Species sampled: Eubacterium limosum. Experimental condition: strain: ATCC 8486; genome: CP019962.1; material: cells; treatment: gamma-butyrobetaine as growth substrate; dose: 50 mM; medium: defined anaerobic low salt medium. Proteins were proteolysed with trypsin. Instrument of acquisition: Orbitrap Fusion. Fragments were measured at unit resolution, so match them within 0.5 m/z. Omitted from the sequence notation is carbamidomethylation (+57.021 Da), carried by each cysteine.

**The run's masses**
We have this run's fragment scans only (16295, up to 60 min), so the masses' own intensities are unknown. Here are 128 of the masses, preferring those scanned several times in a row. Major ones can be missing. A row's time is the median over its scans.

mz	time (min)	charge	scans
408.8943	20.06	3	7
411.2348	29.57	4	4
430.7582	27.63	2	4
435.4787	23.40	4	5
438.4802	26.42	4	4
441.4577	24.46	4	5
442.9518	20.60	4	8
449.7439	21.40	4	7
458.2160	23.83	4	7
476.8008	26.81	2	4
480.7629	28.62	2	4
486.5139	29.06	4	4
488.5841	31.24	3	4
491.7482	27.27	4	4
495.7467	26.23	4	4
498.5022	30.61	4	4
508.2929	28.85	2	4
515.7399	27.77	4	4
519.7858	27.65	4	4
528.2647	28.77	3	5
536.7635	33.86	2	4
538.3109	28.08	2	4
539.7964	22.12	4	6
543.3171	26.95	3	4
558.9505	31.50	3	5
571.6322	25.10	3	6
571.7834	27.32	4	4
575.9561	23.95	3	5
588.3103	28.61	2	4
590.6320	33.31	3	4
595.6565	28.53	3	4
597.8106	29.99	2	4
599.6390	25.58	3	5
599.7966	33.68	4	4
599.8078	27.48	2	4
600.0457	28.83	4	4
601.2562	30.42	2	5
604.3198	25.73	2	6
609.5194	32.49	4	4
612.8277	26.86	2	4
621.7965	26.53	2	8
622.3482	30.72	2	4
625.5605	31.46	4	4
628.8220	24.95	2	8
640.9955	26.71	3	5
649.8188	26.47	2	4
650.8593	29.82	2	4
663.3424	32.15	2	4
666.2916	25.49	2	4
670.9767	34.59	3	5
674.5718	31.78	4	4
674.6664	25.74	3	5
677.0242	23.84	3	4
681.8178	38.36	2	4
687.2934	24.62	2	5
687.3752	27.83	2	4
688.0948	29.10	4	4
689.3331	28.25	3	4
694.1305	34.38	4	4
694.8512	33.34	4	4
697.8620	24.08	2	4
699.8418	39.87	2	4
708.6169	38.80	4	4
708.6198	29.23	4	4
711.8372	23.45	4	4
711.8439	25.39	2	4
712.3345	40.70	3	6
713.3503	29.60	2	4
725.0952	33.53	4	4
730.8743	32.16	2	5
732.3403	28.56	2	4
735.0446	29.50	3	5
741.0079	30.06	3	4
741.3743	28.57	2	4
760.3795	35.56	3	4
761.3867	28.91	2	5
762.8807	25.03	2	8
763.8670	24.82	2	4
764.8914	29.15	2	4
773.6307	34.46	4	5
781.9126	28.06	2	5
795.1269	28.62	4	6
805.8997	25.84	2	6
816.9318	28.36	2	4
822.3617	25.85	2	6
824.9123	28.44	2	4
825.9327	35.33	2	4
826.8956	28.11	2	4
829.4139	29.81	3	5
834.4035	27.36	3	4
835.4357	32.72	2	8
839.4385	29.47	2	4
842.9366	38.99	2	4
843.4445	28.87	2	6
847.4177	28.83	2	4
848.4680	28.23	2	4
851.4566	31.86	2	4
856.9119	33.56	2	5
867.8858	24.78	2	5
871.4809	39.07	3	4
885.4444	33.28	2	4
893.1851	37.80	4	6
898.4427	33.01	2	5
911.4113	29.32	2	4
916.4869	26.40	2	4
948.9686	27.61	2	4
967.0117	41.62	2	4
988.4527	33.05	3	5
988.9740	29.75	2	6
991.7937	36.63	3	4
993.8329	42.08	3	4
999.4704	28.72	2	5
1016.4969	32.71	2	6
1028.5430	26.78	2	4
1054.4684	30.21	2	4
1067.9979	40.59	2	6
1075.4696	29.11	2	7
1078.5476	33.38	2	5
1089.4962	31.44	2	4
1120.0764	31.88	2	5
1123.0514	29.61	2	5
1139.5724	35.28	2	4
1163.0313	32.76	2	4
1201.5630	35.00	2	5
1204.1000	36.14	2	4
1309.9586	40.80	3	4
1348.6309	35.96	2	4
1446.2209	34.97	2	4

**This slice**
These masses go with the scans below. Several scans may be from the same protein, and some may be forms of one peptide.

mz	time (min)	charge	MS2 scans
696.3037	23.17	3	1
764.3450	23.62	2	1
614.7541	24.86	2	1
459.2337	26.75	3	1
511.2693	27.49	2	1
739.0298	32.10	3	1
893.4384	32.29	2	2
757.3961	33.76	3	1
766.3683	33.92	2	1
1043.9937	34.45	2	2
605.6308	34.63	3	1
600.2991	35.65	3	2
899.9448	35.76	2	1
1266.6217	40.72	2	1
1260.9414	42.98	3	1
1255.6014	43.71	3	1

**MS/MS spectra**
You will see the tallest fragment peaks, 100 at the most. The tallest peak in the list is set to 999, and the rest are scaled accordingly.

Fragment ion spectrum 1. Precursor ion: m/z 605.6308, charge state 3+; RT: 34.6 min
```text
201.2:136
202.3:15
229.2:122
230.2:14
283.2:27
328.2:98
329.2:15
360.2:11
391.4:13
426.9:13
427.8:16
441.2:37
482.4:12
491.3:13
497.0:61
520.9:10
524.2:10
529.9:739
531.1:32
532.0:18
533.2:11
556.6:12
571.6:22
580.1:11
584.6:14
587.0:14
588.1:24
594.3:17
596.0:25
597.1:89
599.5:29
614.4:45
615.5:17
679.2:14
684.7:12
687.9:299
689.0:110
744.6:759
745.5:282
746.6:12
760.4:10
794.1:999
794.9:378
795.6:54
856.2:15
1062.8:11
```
What it could be:
1. DIVIM[Oxidation]DMEAGIEHLGR | 98%
Protein: Carbon monoxide dehydrogenase (B2M23_08405, A0AAC9W347)
Peak identities:
614.4,y11^2
687.9,y12^2
744.6,y13^2
794.1,y14^2
529.9,y14^3
229.2,b2
441.2,b4
588.1,b5
201.2,a2

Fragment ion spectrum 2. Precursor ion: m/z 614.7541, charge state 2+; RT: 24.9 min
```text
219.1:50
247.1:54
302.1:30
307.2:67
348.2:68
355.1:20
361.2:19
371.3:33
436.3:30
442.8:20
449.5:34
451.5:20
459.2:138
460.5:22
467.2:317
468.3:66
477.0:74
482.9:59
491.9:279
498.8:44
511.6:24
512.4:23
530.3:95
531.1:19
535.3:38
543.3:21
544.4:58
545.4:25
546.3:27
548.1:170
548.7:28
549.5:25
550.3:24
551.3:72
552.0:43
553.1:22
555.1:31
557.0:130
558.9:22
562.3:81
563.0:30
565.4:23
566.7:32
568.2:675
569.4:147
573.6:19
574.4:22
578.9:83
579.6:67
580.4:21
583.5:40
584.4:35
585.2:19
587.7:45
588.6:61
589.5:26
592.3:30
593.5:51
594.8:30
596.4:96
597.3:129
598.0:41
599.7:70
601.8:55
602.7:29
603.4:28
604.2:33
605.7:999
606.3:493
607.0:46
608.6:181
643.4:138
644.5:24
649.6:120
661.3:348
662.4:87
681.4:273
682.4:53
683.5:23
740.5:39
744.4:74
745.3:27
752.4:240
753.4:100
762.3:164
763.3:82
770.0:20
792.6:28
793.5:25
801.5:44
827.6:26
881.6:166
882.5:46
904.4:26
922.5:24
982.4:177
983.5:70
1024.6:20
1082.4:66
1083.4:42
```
What it could be:
1. DMTEALTCCK | 99%
Protein: Aldolase (B2M23_01215, A0AAC9QRK9)
Peak identities:
307.2,y2
467.2,y3
568.2,y4
681.4,y5
752.4,y6
881.6,y7
982.4,y8
491.9,y8^2
247.1,b2
348.2,b3
548.1,b5
661.3,b6
762.3,b7
922.5,b8
1082.4,b9
551.3,y4-NH3
459.2,b4-H2O
530.3,b5-H2O
643.4,b6-H2O
744.4,b7-H2O
904.4,b8-H2O
219.1,a2
605.7,prec-H2O^2
468.3,y3 13C
531.1,b5-H2O 13C
569.4,y4 13C
644.5,b6-H2O 13C
662.4,b6 13C
682.4,y5 13C
745.3,b7-H2O 13C
753.4,y6 13C
763.3,b7 13C
882.5,y7 13C
983.5,y8 13C
1083.4,b9 13C

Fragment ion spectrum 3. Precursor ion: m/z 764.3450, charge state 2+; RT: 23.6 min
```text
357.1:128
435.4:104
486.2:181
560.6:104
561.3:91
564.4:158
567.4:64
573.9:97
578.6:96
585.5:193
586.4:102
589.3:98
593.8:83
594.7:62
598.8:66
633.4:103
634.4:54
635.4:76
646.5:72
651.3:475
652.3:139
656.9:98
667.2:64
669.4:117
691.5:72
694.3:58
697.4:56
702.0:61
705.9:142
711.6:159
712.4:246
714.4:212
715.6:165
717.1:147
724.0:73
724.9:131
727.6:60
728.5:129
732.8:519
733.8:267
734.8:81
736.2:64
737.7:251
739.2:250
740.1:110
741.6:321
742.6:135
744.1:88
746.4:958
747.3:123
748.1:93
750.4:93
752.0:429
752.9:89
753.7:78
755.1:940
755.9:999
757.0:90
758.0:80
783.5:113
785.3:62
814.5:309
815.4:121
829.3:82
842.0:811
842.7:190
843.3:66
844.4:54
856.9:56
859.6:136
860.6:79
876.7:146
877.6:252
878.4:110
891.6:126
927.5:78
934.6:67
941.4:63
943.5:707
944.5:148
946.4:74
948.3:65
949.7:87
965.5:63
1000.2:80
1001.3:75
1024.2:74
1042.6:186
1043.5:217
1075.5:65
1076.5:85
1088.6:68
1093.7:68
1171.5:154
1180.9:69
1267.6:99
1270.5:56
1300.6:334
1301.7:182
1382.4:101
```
What it could be:
1. NIEEVEYSESSNK | 99%
Protein: Cation-efflux pump (B2M23_02060, A0AAC9QYJ8)
Peak identities:
435.4,y4
564.4,y5
651.3,y6
814.5,y7
943.5,y8
1042.6,y9
1171.5,y10
1300.6,y11
357.1,b3
486.2,b4
585.5,b5
714.4,b6
877.6,b7
1093.7,b9
1267.6,b11
567.4,b5-H2O
697.4,b6-NH3
859.6,b7-H2O
946.4,b8-H2O
1075.5,b9-H2O
1076.5,b9-NH3
755.1,prec-H2O^2
652.3,y6 13C
815.4,y7 13C
944.5,y8 13C
1301.7,y11 13C

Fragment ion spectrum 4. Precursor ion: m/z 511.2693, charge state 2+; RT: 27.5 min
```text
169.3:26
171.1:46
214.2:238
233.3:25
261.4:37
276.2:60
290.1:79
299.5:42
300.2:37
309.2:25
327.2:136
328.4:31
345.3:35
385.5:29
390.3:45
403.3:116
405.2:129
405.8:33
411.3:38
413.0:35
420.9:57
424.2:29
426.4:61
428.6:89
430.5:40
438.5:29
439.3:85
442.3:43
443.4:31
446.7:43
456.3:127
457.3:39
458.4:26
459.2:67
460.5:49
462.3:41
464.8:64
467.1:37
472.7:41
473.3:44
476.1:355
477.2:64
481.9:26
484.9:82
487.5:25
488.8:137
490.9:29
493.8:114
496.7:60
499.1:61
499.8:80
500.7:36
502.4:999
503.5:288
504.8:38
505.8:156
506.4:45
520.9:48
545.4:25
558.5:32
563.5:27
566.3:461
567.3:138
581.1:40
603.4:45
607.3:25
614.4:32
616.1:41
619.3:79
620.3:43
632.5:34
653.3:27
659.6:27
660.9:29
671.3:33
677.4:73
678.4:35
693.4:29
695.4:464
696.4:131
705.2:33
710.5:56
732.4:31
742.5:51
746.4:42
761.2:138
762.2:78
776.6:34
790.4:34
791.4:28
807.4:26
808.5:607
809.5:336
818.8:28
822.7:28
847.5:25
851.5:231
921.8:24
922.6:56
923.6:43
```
What it could be:
1. VNLEYLDR | 99%
Protein: Transcriptional regulator (B2M23_05450, A0AAC9W2D8)
Peak identities:
290.1,y2
403.3,y3
566.3,y4
695.4,y5
808.5,y6
214.2,b2
327.2,b3
456.3,b4
619.3,b5
732.4,b6
847.5,b7
790.4,y6-H2O
309.2,b3-H2O
439.3,b4-NH3
502.4,prec-H2O^2
457.3,b4 13C
567.3,y4 13C
696.4,y5 13C
809.5,y6 13C

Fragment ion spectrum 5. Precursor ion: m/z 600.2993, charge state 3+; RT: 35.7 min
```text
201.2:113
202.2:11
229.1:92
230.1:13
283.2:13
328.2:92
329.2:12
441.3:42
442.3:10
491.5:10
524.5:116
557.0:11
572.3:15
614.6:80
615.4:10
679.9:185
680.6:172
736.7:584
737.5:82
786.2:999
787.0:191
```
Compared with scan 1, the neutral mass is about 15.99 Da lighter. Recurring here: that scan's b2, b4 and y11^2. Moved by the same mass, divided by the ion's charge: that scan's b5 to 572.3, y12^2 to 679.9, y13^2 to 736.7, y14^2 to 786.2, y14^3 to 524.5.
What it could be:
1. DIVIMDMEAGIEHLGR | 90%
Protein: Carbon monoxide dehydrogenase (B2M23_08405, A0AAC9W347)
Peak identities:
614.6,y11^2
679.9,y12^2
736.7,y13^2
786.2,y14^2
524.5,y14^3
229.1,b2
441.3,b4
572.3,b5
201.2,a2
442.3,b4 13C

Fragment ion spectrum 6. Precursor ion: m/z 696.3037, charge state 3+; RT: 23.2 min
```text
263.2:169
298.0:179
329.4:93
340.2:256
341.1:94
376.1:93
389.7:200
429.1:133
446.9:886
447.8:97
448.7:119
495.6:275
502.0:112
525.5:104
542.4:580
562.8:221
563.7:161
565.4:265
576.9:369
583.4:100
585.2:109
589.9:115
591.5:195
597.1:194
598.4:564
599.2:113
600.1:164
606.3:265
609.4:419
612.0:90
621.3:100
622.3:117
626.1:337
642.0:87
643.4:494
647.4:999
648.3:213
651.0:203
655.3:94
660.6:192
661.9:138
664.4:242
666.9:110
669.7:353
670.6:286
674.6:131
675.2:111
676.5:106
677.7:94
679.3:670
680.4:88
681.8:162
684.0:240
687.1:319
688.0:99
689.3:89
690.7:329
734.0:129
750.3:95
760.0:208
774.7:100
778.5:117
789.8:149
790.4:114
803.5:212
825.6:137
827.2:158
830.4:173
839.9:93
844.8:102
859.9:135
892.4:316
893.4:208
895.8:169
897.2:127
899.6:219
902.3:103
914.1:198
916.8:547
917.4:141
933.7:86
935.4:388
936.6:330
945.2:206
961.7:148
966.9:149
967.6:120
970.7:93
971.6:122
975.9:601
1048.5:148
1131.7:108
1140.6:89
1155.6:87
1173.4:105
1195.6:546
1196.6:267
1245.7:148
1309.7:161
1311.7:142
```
What it could be:
1. HCMIHVNPYGQEKTEDE | 99%
Protein: Cation-efflux pump (B2M23_02060, A0AAC9QYJ8)
Peak identities:
263.2,y2
621.3,y5
750.3,y6
935.4,y8
1195.6,y10
598.4,y10^2
1309.7,y11
655.3,y11^2
975.9,y16^2
298.0,b2
429.1,b3
542.4,b4
679.3,b5
340.2,b5^2
778.5,b6
389.7,b6^2
892.4,b7
576.9,b9^2
669.7,b11^2
734.0,b12^2
609.4,b15^3
970.7,b16^2
647.4,b16^3
446.9,b7^2 or b11^3
690.7,prec-H2O^3
680.4,b5 13C
893.4,b7 13C
1196.6,y10 13C

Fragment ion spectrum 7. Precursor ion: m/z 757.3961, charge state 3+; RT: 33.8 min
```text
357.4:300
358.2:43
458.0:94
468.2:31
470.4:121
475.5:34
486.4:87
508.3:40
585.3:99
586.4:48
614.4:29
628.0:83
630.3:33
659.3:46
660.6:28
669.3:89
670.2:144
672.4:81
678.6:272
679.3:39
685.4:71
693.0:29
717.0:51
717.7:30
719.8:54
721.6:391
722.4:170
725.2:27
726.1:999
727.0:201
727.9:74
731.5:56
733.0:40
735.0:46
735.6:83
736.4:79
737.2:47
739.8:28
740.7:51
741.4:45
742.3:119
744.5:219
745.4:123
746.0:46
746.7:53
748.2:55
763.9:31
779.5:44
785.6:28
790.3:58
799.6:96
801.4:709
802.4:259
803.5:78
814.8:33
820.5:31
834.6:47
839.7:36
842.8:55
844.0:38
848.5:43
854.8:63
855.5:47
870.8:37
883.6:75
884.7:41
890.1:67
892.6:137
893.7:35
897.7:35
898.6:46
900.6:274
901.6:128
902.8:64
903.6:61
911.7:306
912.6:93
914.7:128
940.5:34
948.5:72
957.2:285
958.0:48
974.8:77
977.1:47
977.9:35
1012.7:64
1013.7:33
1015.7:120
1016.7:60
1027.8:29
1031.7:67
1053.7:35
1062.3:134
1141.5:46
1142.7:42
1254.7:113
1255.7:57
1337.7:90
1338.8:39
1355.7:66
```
What it could be: no confident match

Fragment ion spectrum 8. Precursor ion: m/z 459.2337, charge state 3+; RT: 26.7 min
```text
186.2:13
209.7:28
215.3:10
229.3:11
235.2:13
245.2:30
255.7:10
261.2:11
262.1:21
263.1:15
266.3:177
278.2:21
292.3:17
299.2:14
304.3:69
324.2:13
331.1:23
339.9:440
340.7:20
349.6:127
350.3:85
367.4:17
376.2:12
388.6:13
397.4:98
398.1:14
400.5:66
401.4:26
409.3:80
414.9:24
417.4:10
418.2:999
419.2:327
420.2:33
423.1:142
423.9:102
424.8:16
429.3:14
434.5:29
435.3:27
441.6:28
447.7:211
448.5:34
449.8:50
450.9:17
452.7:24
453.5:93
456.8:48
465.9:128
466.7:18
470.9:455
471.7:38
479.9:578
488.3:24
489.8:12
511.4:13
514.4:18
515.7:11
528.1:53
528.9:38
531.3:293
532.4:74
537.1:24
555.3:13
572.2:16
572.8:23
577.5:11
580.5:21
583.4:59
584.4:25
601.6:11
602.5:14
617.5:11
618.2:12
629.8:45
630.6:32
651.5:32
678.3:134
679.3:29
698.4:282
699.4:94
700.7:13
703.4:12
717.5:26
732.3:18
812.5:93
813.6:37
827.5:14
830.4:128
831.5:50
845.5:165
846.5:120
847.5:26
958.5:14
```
What it could be:
1. KPEDIDFLNER | 99%
Protein: Carbon monoxide dehydrogenase (B2M23_08405, A0AAC9W347)
Peak identities:
304.3,y2
418.2,y3
209.7,y3^2
531.3,y4
266.3,y4^2
678.3,y5
339.9,y5^2
397.4,y6^2
583.4,b5
698.4,b6
349.6,b6^2
845.5,b7
423.1,b7^2
479.9,b8^2
470.9,b8-H2O^2
419.2,y3 13C
532.4,y4 13C
584.4,b5 13C
679.3,y5 13C
699.4,b6 13C

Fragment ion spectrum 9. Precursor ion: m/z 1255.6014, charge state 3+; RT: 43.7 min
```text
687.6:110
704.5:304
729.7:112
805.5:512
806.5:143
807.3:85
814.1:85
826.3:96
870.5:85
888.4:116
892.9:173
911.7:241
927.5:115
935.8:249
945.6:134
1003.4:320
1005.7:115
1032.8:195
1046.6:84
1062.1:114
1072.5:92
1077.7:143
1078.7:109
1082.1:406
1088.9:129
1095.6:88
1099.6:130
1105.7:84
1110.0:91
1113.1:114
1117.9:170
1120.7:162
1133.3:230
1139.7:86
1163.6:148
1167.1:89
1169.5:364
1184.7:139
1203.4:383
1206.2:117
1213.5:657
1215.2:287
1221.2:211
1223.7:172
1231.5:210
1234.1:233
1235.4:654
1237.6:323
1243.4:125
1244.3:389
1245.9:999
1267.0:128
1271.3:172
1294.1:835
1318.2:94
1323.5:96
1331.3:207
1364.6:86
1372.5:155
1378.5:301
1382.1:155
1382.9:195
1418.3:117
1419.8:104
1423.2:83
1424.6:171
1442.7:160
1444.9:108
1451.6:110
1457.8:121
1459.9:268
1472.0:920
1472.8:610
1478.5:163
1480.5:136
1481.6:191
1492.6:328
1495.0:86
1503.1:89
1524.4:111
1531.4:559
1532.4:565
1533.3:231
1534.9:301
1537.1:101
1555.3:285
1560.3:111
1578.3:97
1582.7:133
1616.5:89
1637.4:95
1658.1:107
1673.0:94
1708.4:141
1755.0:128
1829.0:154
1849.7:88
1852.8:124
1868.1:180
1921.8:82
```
What it could be:
1. GFN[Deamidated]VLAVDADPDANLGLALGMSEEMIDSITPISEMK | 70%
2. GFNVLAVDADPDAN[Deamidated]LGLALGMSEEMIDSITPISEMK | 5%
The peaks do not settle the modification site.
Protein: Carbon monoxide dehydrogenase (B2M23_08405, A0AAC9W347), if the peptide is right
Peak identities under the best match:
704.5,y6
805.5,y7
1005.7,y9
1120.7,y10
1364.6,y12
1382.1,y26^2
888.4,b9
1003.4,b10
1755.0,b18
1868.1,b19
1323.5,b26^2
1424.6,b28^2
1531.4,b30^2
870.5,b9-H2O
1472.0,b29-H2O^2
806.5,y7 13C

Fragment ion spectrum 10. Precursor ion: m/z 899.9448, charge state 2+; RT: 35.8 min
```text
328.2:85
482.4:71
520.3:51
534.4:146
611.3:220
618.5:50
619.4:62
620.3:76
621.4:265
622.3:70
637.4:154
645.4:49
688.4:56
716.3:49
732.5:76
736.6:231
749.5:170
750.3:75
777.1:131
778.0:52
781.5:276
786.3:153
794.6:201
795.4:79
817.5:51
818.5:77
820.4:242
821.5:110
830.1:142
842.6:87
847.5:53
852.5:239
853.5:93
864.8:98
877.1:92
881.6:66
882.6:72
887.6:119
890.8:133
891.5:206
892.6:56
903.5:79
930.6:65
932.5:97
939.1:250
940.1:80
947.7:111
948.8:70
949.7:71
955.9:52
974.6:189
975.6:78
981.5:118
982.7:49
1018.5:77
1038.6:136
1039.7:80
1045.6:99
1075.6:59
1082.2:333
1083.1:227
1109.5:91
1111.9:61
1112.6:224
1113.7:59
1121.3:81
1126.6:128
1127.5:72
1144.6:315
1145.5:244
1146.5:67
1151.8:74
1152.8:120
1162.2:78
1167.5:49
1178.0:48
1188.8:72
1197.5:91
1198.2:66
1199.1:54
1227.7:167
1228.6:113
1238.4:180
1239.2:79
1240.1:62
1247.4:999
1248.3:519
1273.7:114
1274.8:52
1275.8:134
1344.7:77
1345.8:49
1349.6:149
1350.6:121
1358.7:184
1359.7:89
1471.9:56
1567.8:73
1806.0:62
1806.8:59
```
What it could be:
1. DIVIMDMEAGIEHLGR | 99%
Protein: Carbon monoxide dehydrogenase (B2M23_08405, A0AAC9W347)
Peak identities:
482.4,y4
611.3,y5
781.5,y7
852.5,y8
981.5,y9
1112.6,y10
1227.7,y11
1358.7,y12
1471.9,y13
736.6,y13^2
786.3,y14^2
842.6,y15^2
328.2,b3
818.5,b7
1018.5,b9
1075.6,b10
1567.8,b14
777.1,y14-H2O^2
890.8,prec-H2O^2
853.5,y8 13C
982.7,y9 13C
1113.7,y10 13C
1228.6,y11 13C
1359.7,y12 13C

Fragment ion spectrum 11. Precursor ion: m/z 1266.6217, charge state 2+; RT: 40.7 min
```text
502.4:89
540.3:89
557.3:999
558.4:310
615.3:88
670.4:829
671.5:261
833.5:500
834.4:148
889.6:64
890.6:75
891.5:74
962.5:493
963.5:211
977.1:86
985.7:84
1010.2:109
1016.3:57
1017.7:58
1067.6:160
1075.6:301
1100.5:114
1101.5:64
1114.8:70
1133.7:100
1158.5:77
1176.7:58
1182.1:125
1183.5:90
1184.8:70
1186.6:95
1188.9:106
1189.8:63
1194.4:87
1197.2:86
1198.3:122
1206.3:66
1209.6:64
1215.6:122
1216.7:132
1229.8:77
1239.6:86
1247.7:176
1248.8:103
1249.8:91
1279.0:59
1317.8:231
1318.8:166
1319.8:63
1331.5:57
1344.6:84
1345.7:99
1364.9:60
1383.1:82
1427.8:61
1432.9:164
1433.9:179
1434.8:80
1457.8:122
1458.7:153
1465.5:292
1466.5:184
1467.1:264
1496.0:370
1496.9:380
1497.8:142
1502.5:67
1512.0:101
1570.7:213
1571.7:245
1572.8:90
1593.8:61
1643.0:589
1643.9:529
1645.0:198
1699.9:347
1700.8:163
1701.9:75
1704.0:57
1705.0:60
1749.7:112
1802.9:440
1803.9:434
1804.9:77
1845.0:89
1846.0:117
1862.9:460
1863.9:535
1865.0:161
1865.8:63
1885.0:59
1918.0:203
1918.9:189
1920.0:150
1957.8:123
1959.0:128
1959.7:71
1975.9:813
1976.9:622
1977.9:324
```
What it could be:
1. ICEVLDCPIDELLEYLPNQAK | 99%
Protein: Transcriptional regulator (B2M23_05450, A0AAC9W2D8)
Peak identities:
557.3,y5
670.4,y6
833.5,y7
962.5,y8
1075.6,y9
1317.8,y11
1432.9,y12
1643.0,y14
1802.9,y15
1918.0,y16
1016.3,y17^2
502.4,b4
615.3,b5
1100.5,b9
1215.6,b10
1344.6,b11
1457.8,b12
1570.7,b13
1699.9,b14
1862.9,b15
1975.9,b16
540.3,y5-NH3
1845.0,b15-H2O
558.4,y5 13C
671.5,y6 13C
834.4,y7 13C
963.5,y8 13C
1101.5,b9 13C
1318.8,y11 13C
1433.9,y12 13C
1571.7,b13 13C
1643.9,y14 13C
1700.8,b14 13C
1803.9,y15 13C
1863.9,b15 13C
1918.9,y16 13C
1976.9,b16 13C

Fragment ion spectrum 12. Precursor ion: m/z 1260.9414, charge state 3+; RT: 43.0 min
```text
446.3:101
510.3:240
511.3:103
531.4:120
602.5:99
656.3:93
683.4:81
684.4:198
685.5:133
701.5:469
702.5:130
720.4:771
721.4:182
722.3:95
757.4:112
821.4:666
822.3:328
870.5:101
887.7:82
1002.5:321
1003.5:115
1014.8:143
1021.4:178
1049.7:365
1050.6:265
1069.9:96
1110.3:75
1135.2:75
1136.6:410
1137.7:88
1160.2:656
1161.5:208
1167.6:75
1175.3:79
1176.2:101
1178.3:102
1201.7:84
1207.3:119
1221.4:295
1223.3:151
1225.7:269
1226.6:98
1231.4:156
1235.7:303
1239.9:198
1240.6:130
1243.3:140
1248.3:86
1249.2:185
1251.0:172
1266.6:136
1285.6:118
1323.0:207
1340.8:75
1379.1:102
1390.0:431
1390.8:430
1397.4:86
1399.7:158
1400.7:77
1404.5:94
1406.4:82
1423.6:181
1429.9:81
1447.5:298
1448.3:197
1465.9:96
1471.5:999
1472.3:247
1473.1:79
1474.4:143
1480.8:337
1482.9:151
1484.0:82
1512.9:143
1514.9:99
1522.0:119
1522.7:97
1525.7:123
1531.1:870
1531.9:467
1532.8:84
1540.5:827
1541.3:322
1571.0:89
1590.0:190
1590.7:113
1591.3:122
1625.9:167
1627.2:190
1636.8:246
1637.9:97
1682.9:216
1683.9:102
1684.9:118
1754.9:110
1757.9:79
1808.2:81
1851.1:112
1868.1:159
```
What it could be:
1. GFNVLAVDADPDAN[Deamidated]LGLALGMSEEMIDSITPISEM[Oxidation]K | 80%
2. GFNVLAVDADPDANLGLALGMSEEMIDSITPISEM[Oxidation]K selected as M+1 | 10%
A deamidated peptide is hard to tell from a heavier isotope of the unmodified one.
Protein: Carbon monoxide dehydrogenase (B2M23_08405, A0AAC9W347)
Peak identities under the best match:
510.3,y4
720.4,y6
821.4,y7
1021.4,y9
1136.6,y10
1049.7,y19^2
1390.0,y26^2
1540.5,y29^2
1590.7,y30^2
1625.9,y31^2
531.4,b5
701.5,b7
1002.5,b10
1285.6,b13
1400.7,b14
1754.9,b18
1868.1,b19
1266.6,b25^2
1480.8,b29^2
1531.1,b30^2
683.4,b7-H2O
684.4,b7-NH3
870.5,b9-NH3
511.3,y4 13C
702.5,b7 13C
721.4,y6 13C
822.3,y7 13C
1003.5,b10 13C
1137.7,y10 13C

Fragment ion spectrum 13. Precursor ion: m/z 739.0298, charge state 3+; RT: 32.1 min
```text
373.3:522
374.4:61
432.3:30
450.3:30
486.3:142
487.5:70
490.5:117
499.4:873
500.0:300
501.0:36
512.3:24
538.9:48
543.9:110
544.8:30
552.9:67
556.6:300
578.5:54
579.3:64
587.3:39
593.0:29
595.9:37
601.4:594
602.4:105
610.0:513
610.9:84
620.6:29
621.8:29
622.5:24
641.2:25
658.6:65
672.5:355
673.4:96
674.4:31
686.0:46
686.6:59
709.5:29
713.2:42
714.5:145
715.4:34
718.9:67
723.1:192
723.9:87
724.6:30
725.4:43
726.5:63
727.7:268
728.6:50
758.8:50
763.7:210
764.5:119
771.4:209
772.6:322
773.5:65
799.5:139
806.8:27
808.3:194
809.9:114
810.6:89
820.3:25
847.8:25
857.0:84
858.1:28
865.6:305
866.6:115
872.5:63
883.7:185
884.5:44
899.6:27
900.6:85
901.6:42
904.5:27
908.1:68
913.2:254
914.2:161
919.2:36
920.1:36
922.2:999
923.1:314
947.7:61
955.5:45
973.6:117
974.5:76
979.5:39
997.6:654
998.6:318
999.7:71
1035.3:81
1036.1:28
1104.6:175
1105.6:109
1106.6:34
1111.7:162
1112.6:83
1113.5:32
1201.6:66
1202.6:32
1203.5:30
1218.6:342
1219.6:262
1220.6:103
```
What it could be:
1. KGTYGAFFTMNPEVADIPEK | 99%
Protein: Carbon monoxide dehydrogenase (B2M23_08405, A0AAC9W347)
Peak identities:
373.3,y3
486.3,y4
601.4,y5
672.5,y6
771.4,y7
900.6,y8
997.6,y9
499.4,y9^2
1111.7,y10
556.6,y10^2
883.7,y16^2
450.3,b4
578.5,b6
725.4,b7
872.5,b8
973.6,b9
1104.6,b10
552.9,b10^2
1218.6,b11
610.0,b11^2
723.1,b13^2
772.6,b14^2
808.3,b15^2
865.6,b16^2
922.2,b17^2
979.5,y9-H2O
432.3,b4-H2O
955.5,b9-H2O
543.9,b10-H2O^2
913.2,b17-H2O^2
1035.3,b19^2 or y19-H2O^2
374.4,y3 13C
602.4,y5 13C
673.4,y6 13C
901.6,y8 13C
974.5,b9 13C
998.6,y9 13C
1105.6,b10 13C
1112.6,y10 13C
1219.6,b11 13C

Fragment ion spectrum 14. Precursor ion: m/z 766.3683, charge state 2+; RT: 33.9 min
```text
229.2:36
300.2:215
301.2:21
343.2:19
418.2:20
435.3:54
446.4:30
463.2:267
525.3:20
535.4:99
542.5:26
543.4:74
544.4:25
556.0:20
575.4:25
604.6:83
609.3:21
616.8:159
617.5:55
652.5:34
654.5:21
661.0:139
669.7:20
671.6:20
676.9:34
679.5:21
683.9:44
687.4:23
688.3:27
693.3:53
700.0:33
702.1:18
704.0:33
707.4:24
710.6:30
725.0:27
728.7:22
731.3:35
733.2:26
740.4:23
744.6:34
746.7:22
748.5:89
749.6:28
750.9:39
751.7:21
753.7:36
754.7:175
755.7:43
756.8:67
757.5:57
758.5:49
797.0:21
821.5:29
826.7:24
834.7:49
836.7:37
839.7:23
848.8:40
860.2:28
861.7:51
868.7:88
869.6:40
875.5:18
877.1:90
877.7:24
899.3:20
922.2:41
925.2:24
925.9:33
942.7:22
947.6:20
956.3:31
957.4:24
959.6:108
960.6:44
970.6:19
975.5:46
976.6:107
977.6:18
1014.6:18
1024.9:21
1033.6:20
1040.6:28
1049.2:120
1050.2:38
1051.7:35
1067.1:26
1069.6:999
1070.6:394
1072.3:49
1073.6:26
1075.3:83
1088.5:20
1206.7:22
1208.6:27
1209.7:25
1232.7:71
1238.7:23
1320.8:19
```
What it could be: unknown

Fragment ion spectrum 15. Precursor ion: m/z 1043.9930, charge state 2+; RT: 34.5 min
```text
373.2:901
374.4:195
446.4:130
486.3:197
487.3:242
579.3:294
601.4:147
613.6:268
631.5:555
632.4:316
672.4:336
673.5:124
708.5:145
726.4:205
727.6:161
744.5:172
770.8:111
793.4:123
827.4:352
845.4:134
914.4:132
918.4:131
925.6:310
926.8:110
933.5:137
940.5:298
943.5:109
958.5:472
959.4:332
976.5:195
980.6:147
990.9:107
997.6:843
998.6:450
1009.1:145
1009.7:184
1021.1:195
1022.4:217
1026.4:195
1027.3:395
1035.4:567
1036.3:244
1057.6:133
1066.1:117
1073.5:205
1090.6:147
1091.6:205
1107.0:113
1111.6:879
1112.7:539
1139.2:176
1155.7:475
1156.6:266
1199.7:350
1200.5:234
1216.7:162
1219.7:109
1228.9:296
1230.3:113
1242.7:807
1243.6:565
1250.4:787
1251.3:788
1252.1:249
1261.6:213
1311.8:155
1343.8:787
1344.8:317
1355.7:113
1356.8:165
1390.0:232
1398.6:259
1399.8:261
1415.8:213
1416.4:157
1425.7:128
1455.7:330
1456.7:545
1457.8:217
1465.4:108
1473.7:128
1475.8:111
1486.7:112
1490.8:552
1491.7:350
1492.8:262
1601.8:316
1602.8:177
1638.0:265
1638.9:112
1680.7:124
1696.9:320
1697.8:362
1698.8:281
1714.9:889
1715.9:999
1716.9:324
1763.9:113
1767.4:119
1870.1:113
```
Relative to scan 13, the neutral mass is about 128.10 Da lighter. Shared peaks include scan 13's y3, y4, y5, y9 and y10. Moved by the same mass: scan 13's b8 to 744.5 (b7 here), b9 to 845.4 (b8 here), b10 to 976.5 (b9 here), b11 to 1090.6 (b10 here).
What it could be:
1. GTYGAFFTMNPEVADIPEK | 99%
Protein: Carbon monoxide dehydrogenase (B2M23_08405, A0AAC9W347)
Peak identities:
373.2,y3
486.3,y4
601.4,y5
997.6,y9
1111.6,y10
1242.7,y11
1343.8,y12
1490.8,y13
744.5,b7
845.4,b8
976.5,b9
1090.6,b10
1415.8,b13
1486.7,b14
1601.8,b15
1714.9,b16
980.6,y9-NH3
579.3,b6-H2O
726.4,b7-H2O
827.4,b8-H2O
958.5,b9-H2O
1073.5,b10-NH3
1398.6,b13-NH3
1696.9,b16-H2O
672.4,y6 or y12^2
1035.4,prec-H2O^2
374.4,y3 13C
959.4,b9-H2O 13C
998.6,y9 13C
1112.7,y10 13C
1243.6,y11 13C
1344.8,y12 13C
1399.8,b13-NH3 13C
1491.7,y13 13C
1602.8,b15 13C
1697.8,b16-H2O 13C
1715.9,b16 13C

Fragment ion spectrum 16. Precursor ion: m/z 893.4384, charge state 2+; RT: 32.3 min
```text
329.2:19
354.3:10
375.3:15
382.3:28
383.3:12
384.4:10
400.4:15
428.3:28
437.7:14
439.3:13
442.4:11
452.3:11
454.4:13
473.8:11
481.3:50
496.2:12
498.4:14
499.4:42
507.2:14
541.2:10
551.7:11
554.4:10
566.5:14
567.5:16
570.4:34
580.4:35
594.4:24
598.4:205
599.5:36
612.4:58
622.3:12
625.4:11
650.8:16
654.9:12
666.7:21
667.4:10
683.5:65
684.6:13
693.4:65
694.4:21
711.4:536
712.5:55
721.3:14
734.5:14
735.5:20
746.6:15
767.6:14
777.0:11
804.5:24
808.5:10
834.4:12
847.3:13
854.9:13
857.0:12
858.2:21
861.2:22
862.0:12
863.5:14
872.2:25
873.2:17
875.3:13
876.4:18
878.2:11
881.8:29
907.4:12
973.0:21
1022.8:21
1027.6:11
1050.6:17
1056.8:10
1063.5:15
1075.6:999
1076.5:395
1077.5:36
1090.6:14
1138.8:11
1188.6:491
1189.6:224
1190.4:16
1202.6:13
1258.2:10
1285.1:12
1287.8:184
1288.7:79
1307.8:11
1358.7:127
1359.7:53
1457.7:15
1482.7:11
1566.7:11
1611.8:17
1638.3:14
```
What it could be:
1. GGVDVAVIPDEMVEAER | 99%
Protein: Aldolase (B2M23_01215, A0AAC9QRK9)
Peak identities:
1075.6,y9
1188.6,y10
1287.8,y11
1358.7,y12
428.3,b5
499.4,b6
598.4,b7
711.4,b8
481.3,b6-H2O
580.4,b7-H2O
693.4,b8-H2O
570.4,a7
683.5,a8
599.5,b7 13C
694.4,b8-H2O 13C
712.5,b8 13C
1076.5,y9 13C
1189.6,y10 13C
1288.7,y11 13C
1359.7,y12 13C

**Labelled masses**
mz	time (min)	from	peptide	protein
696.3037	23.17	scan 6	HCMIHVNPYGQEKTEDE	Cation-efflux pump (A0AAC9QYJ8)
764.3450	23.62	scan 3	NIEEVEYSESSNK	Cation-efflux pump (A0AAC9QYJ8)
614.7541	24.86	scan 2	DMTEALTCCK	Aldolase (A0AAC9QRK9)
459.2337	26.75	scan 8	KPEDIDFLNER	Carbon monoxide dehydrogenase (A0AAC9W347)
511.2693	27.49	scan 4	VNLEYLDR	Transcriptional regulator (A0AAC9W2D8)
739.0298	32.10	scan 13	KGTYGAFFTMNPEVADIPEK	Carbon monoxide dehydrogenase (A0AAC9W347)
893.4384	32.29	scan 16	GGVDVAVIPDEMVEAER	Aldolase (A0AAC9QRK9)
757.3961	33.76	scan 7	no label	-
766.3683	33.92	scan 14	no label	-
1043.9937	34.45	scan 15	GTYGAFFTMNPEVADIPEK	Carbon monoxide dehydrogenase (A0AAC9W347)
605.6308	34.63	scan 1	DIVIM[Oxidation]DMEAGIEHLGR	Carbon monoxide dehydrogenase (A0AAC9W347)
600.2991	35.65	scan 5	DIVIMDMEAGIEHLGR	Carbon monoxide dehydrogenase (A0AAC9W347)
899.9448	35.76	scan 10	DIVIMDMEAGIEHLGR	Carbon monoxide dehydrogenase (A0AAC9W347)
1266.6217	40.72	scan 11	ICEVLDCPIDELLEYLPNQAK	Transcriptional regulator (A0AAC9W2D8)
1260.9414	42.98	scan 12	GFNVLAVDADPDAN[Deamidated]LGLALGMSEEMIDSITPISEM[Oxidation]K (uncertain)	Carbon monoxide dehydrogenase (A0AAC9W347)
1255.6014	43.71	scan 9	GFN[Deamidated]VLAVDADPDANLGLALGMSEEMIDSITPISEMK (uncertain)	Carbon monoxide dehydrogenase (A0AAC9W347), if the peptide is right

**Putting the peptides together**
- Scans 1, 5, 8, 10, 12, 13 and 15: 5 peptides of Carbon monoxide dehydrogenase (B2M23_08405, A0AAC9W347). These scans cover residues 28-63, 74-93, 137-152 and 199-209 of its 260 residues. Scan 9 may belong here too.
- Scans 2 and 16: 2 peptides of Aldolase (B2M23_01215, A0AAC9QRK9). These scans cover residues 167-176 and 190-206 of its 220 residues.
- Scans 3 and 6: 2 peptides of Cation-efflux pump (B2M23_02060, A0AAC9QYJ8). These scans cover residues 9-21 and 298-314 of its 314 residues.
- Scans 4 and 11: 2 peptides of Transcriptional regulator (B2M23_05450, A0AAC9W2D8). These scans cover residues 42-70 of its 77 residues.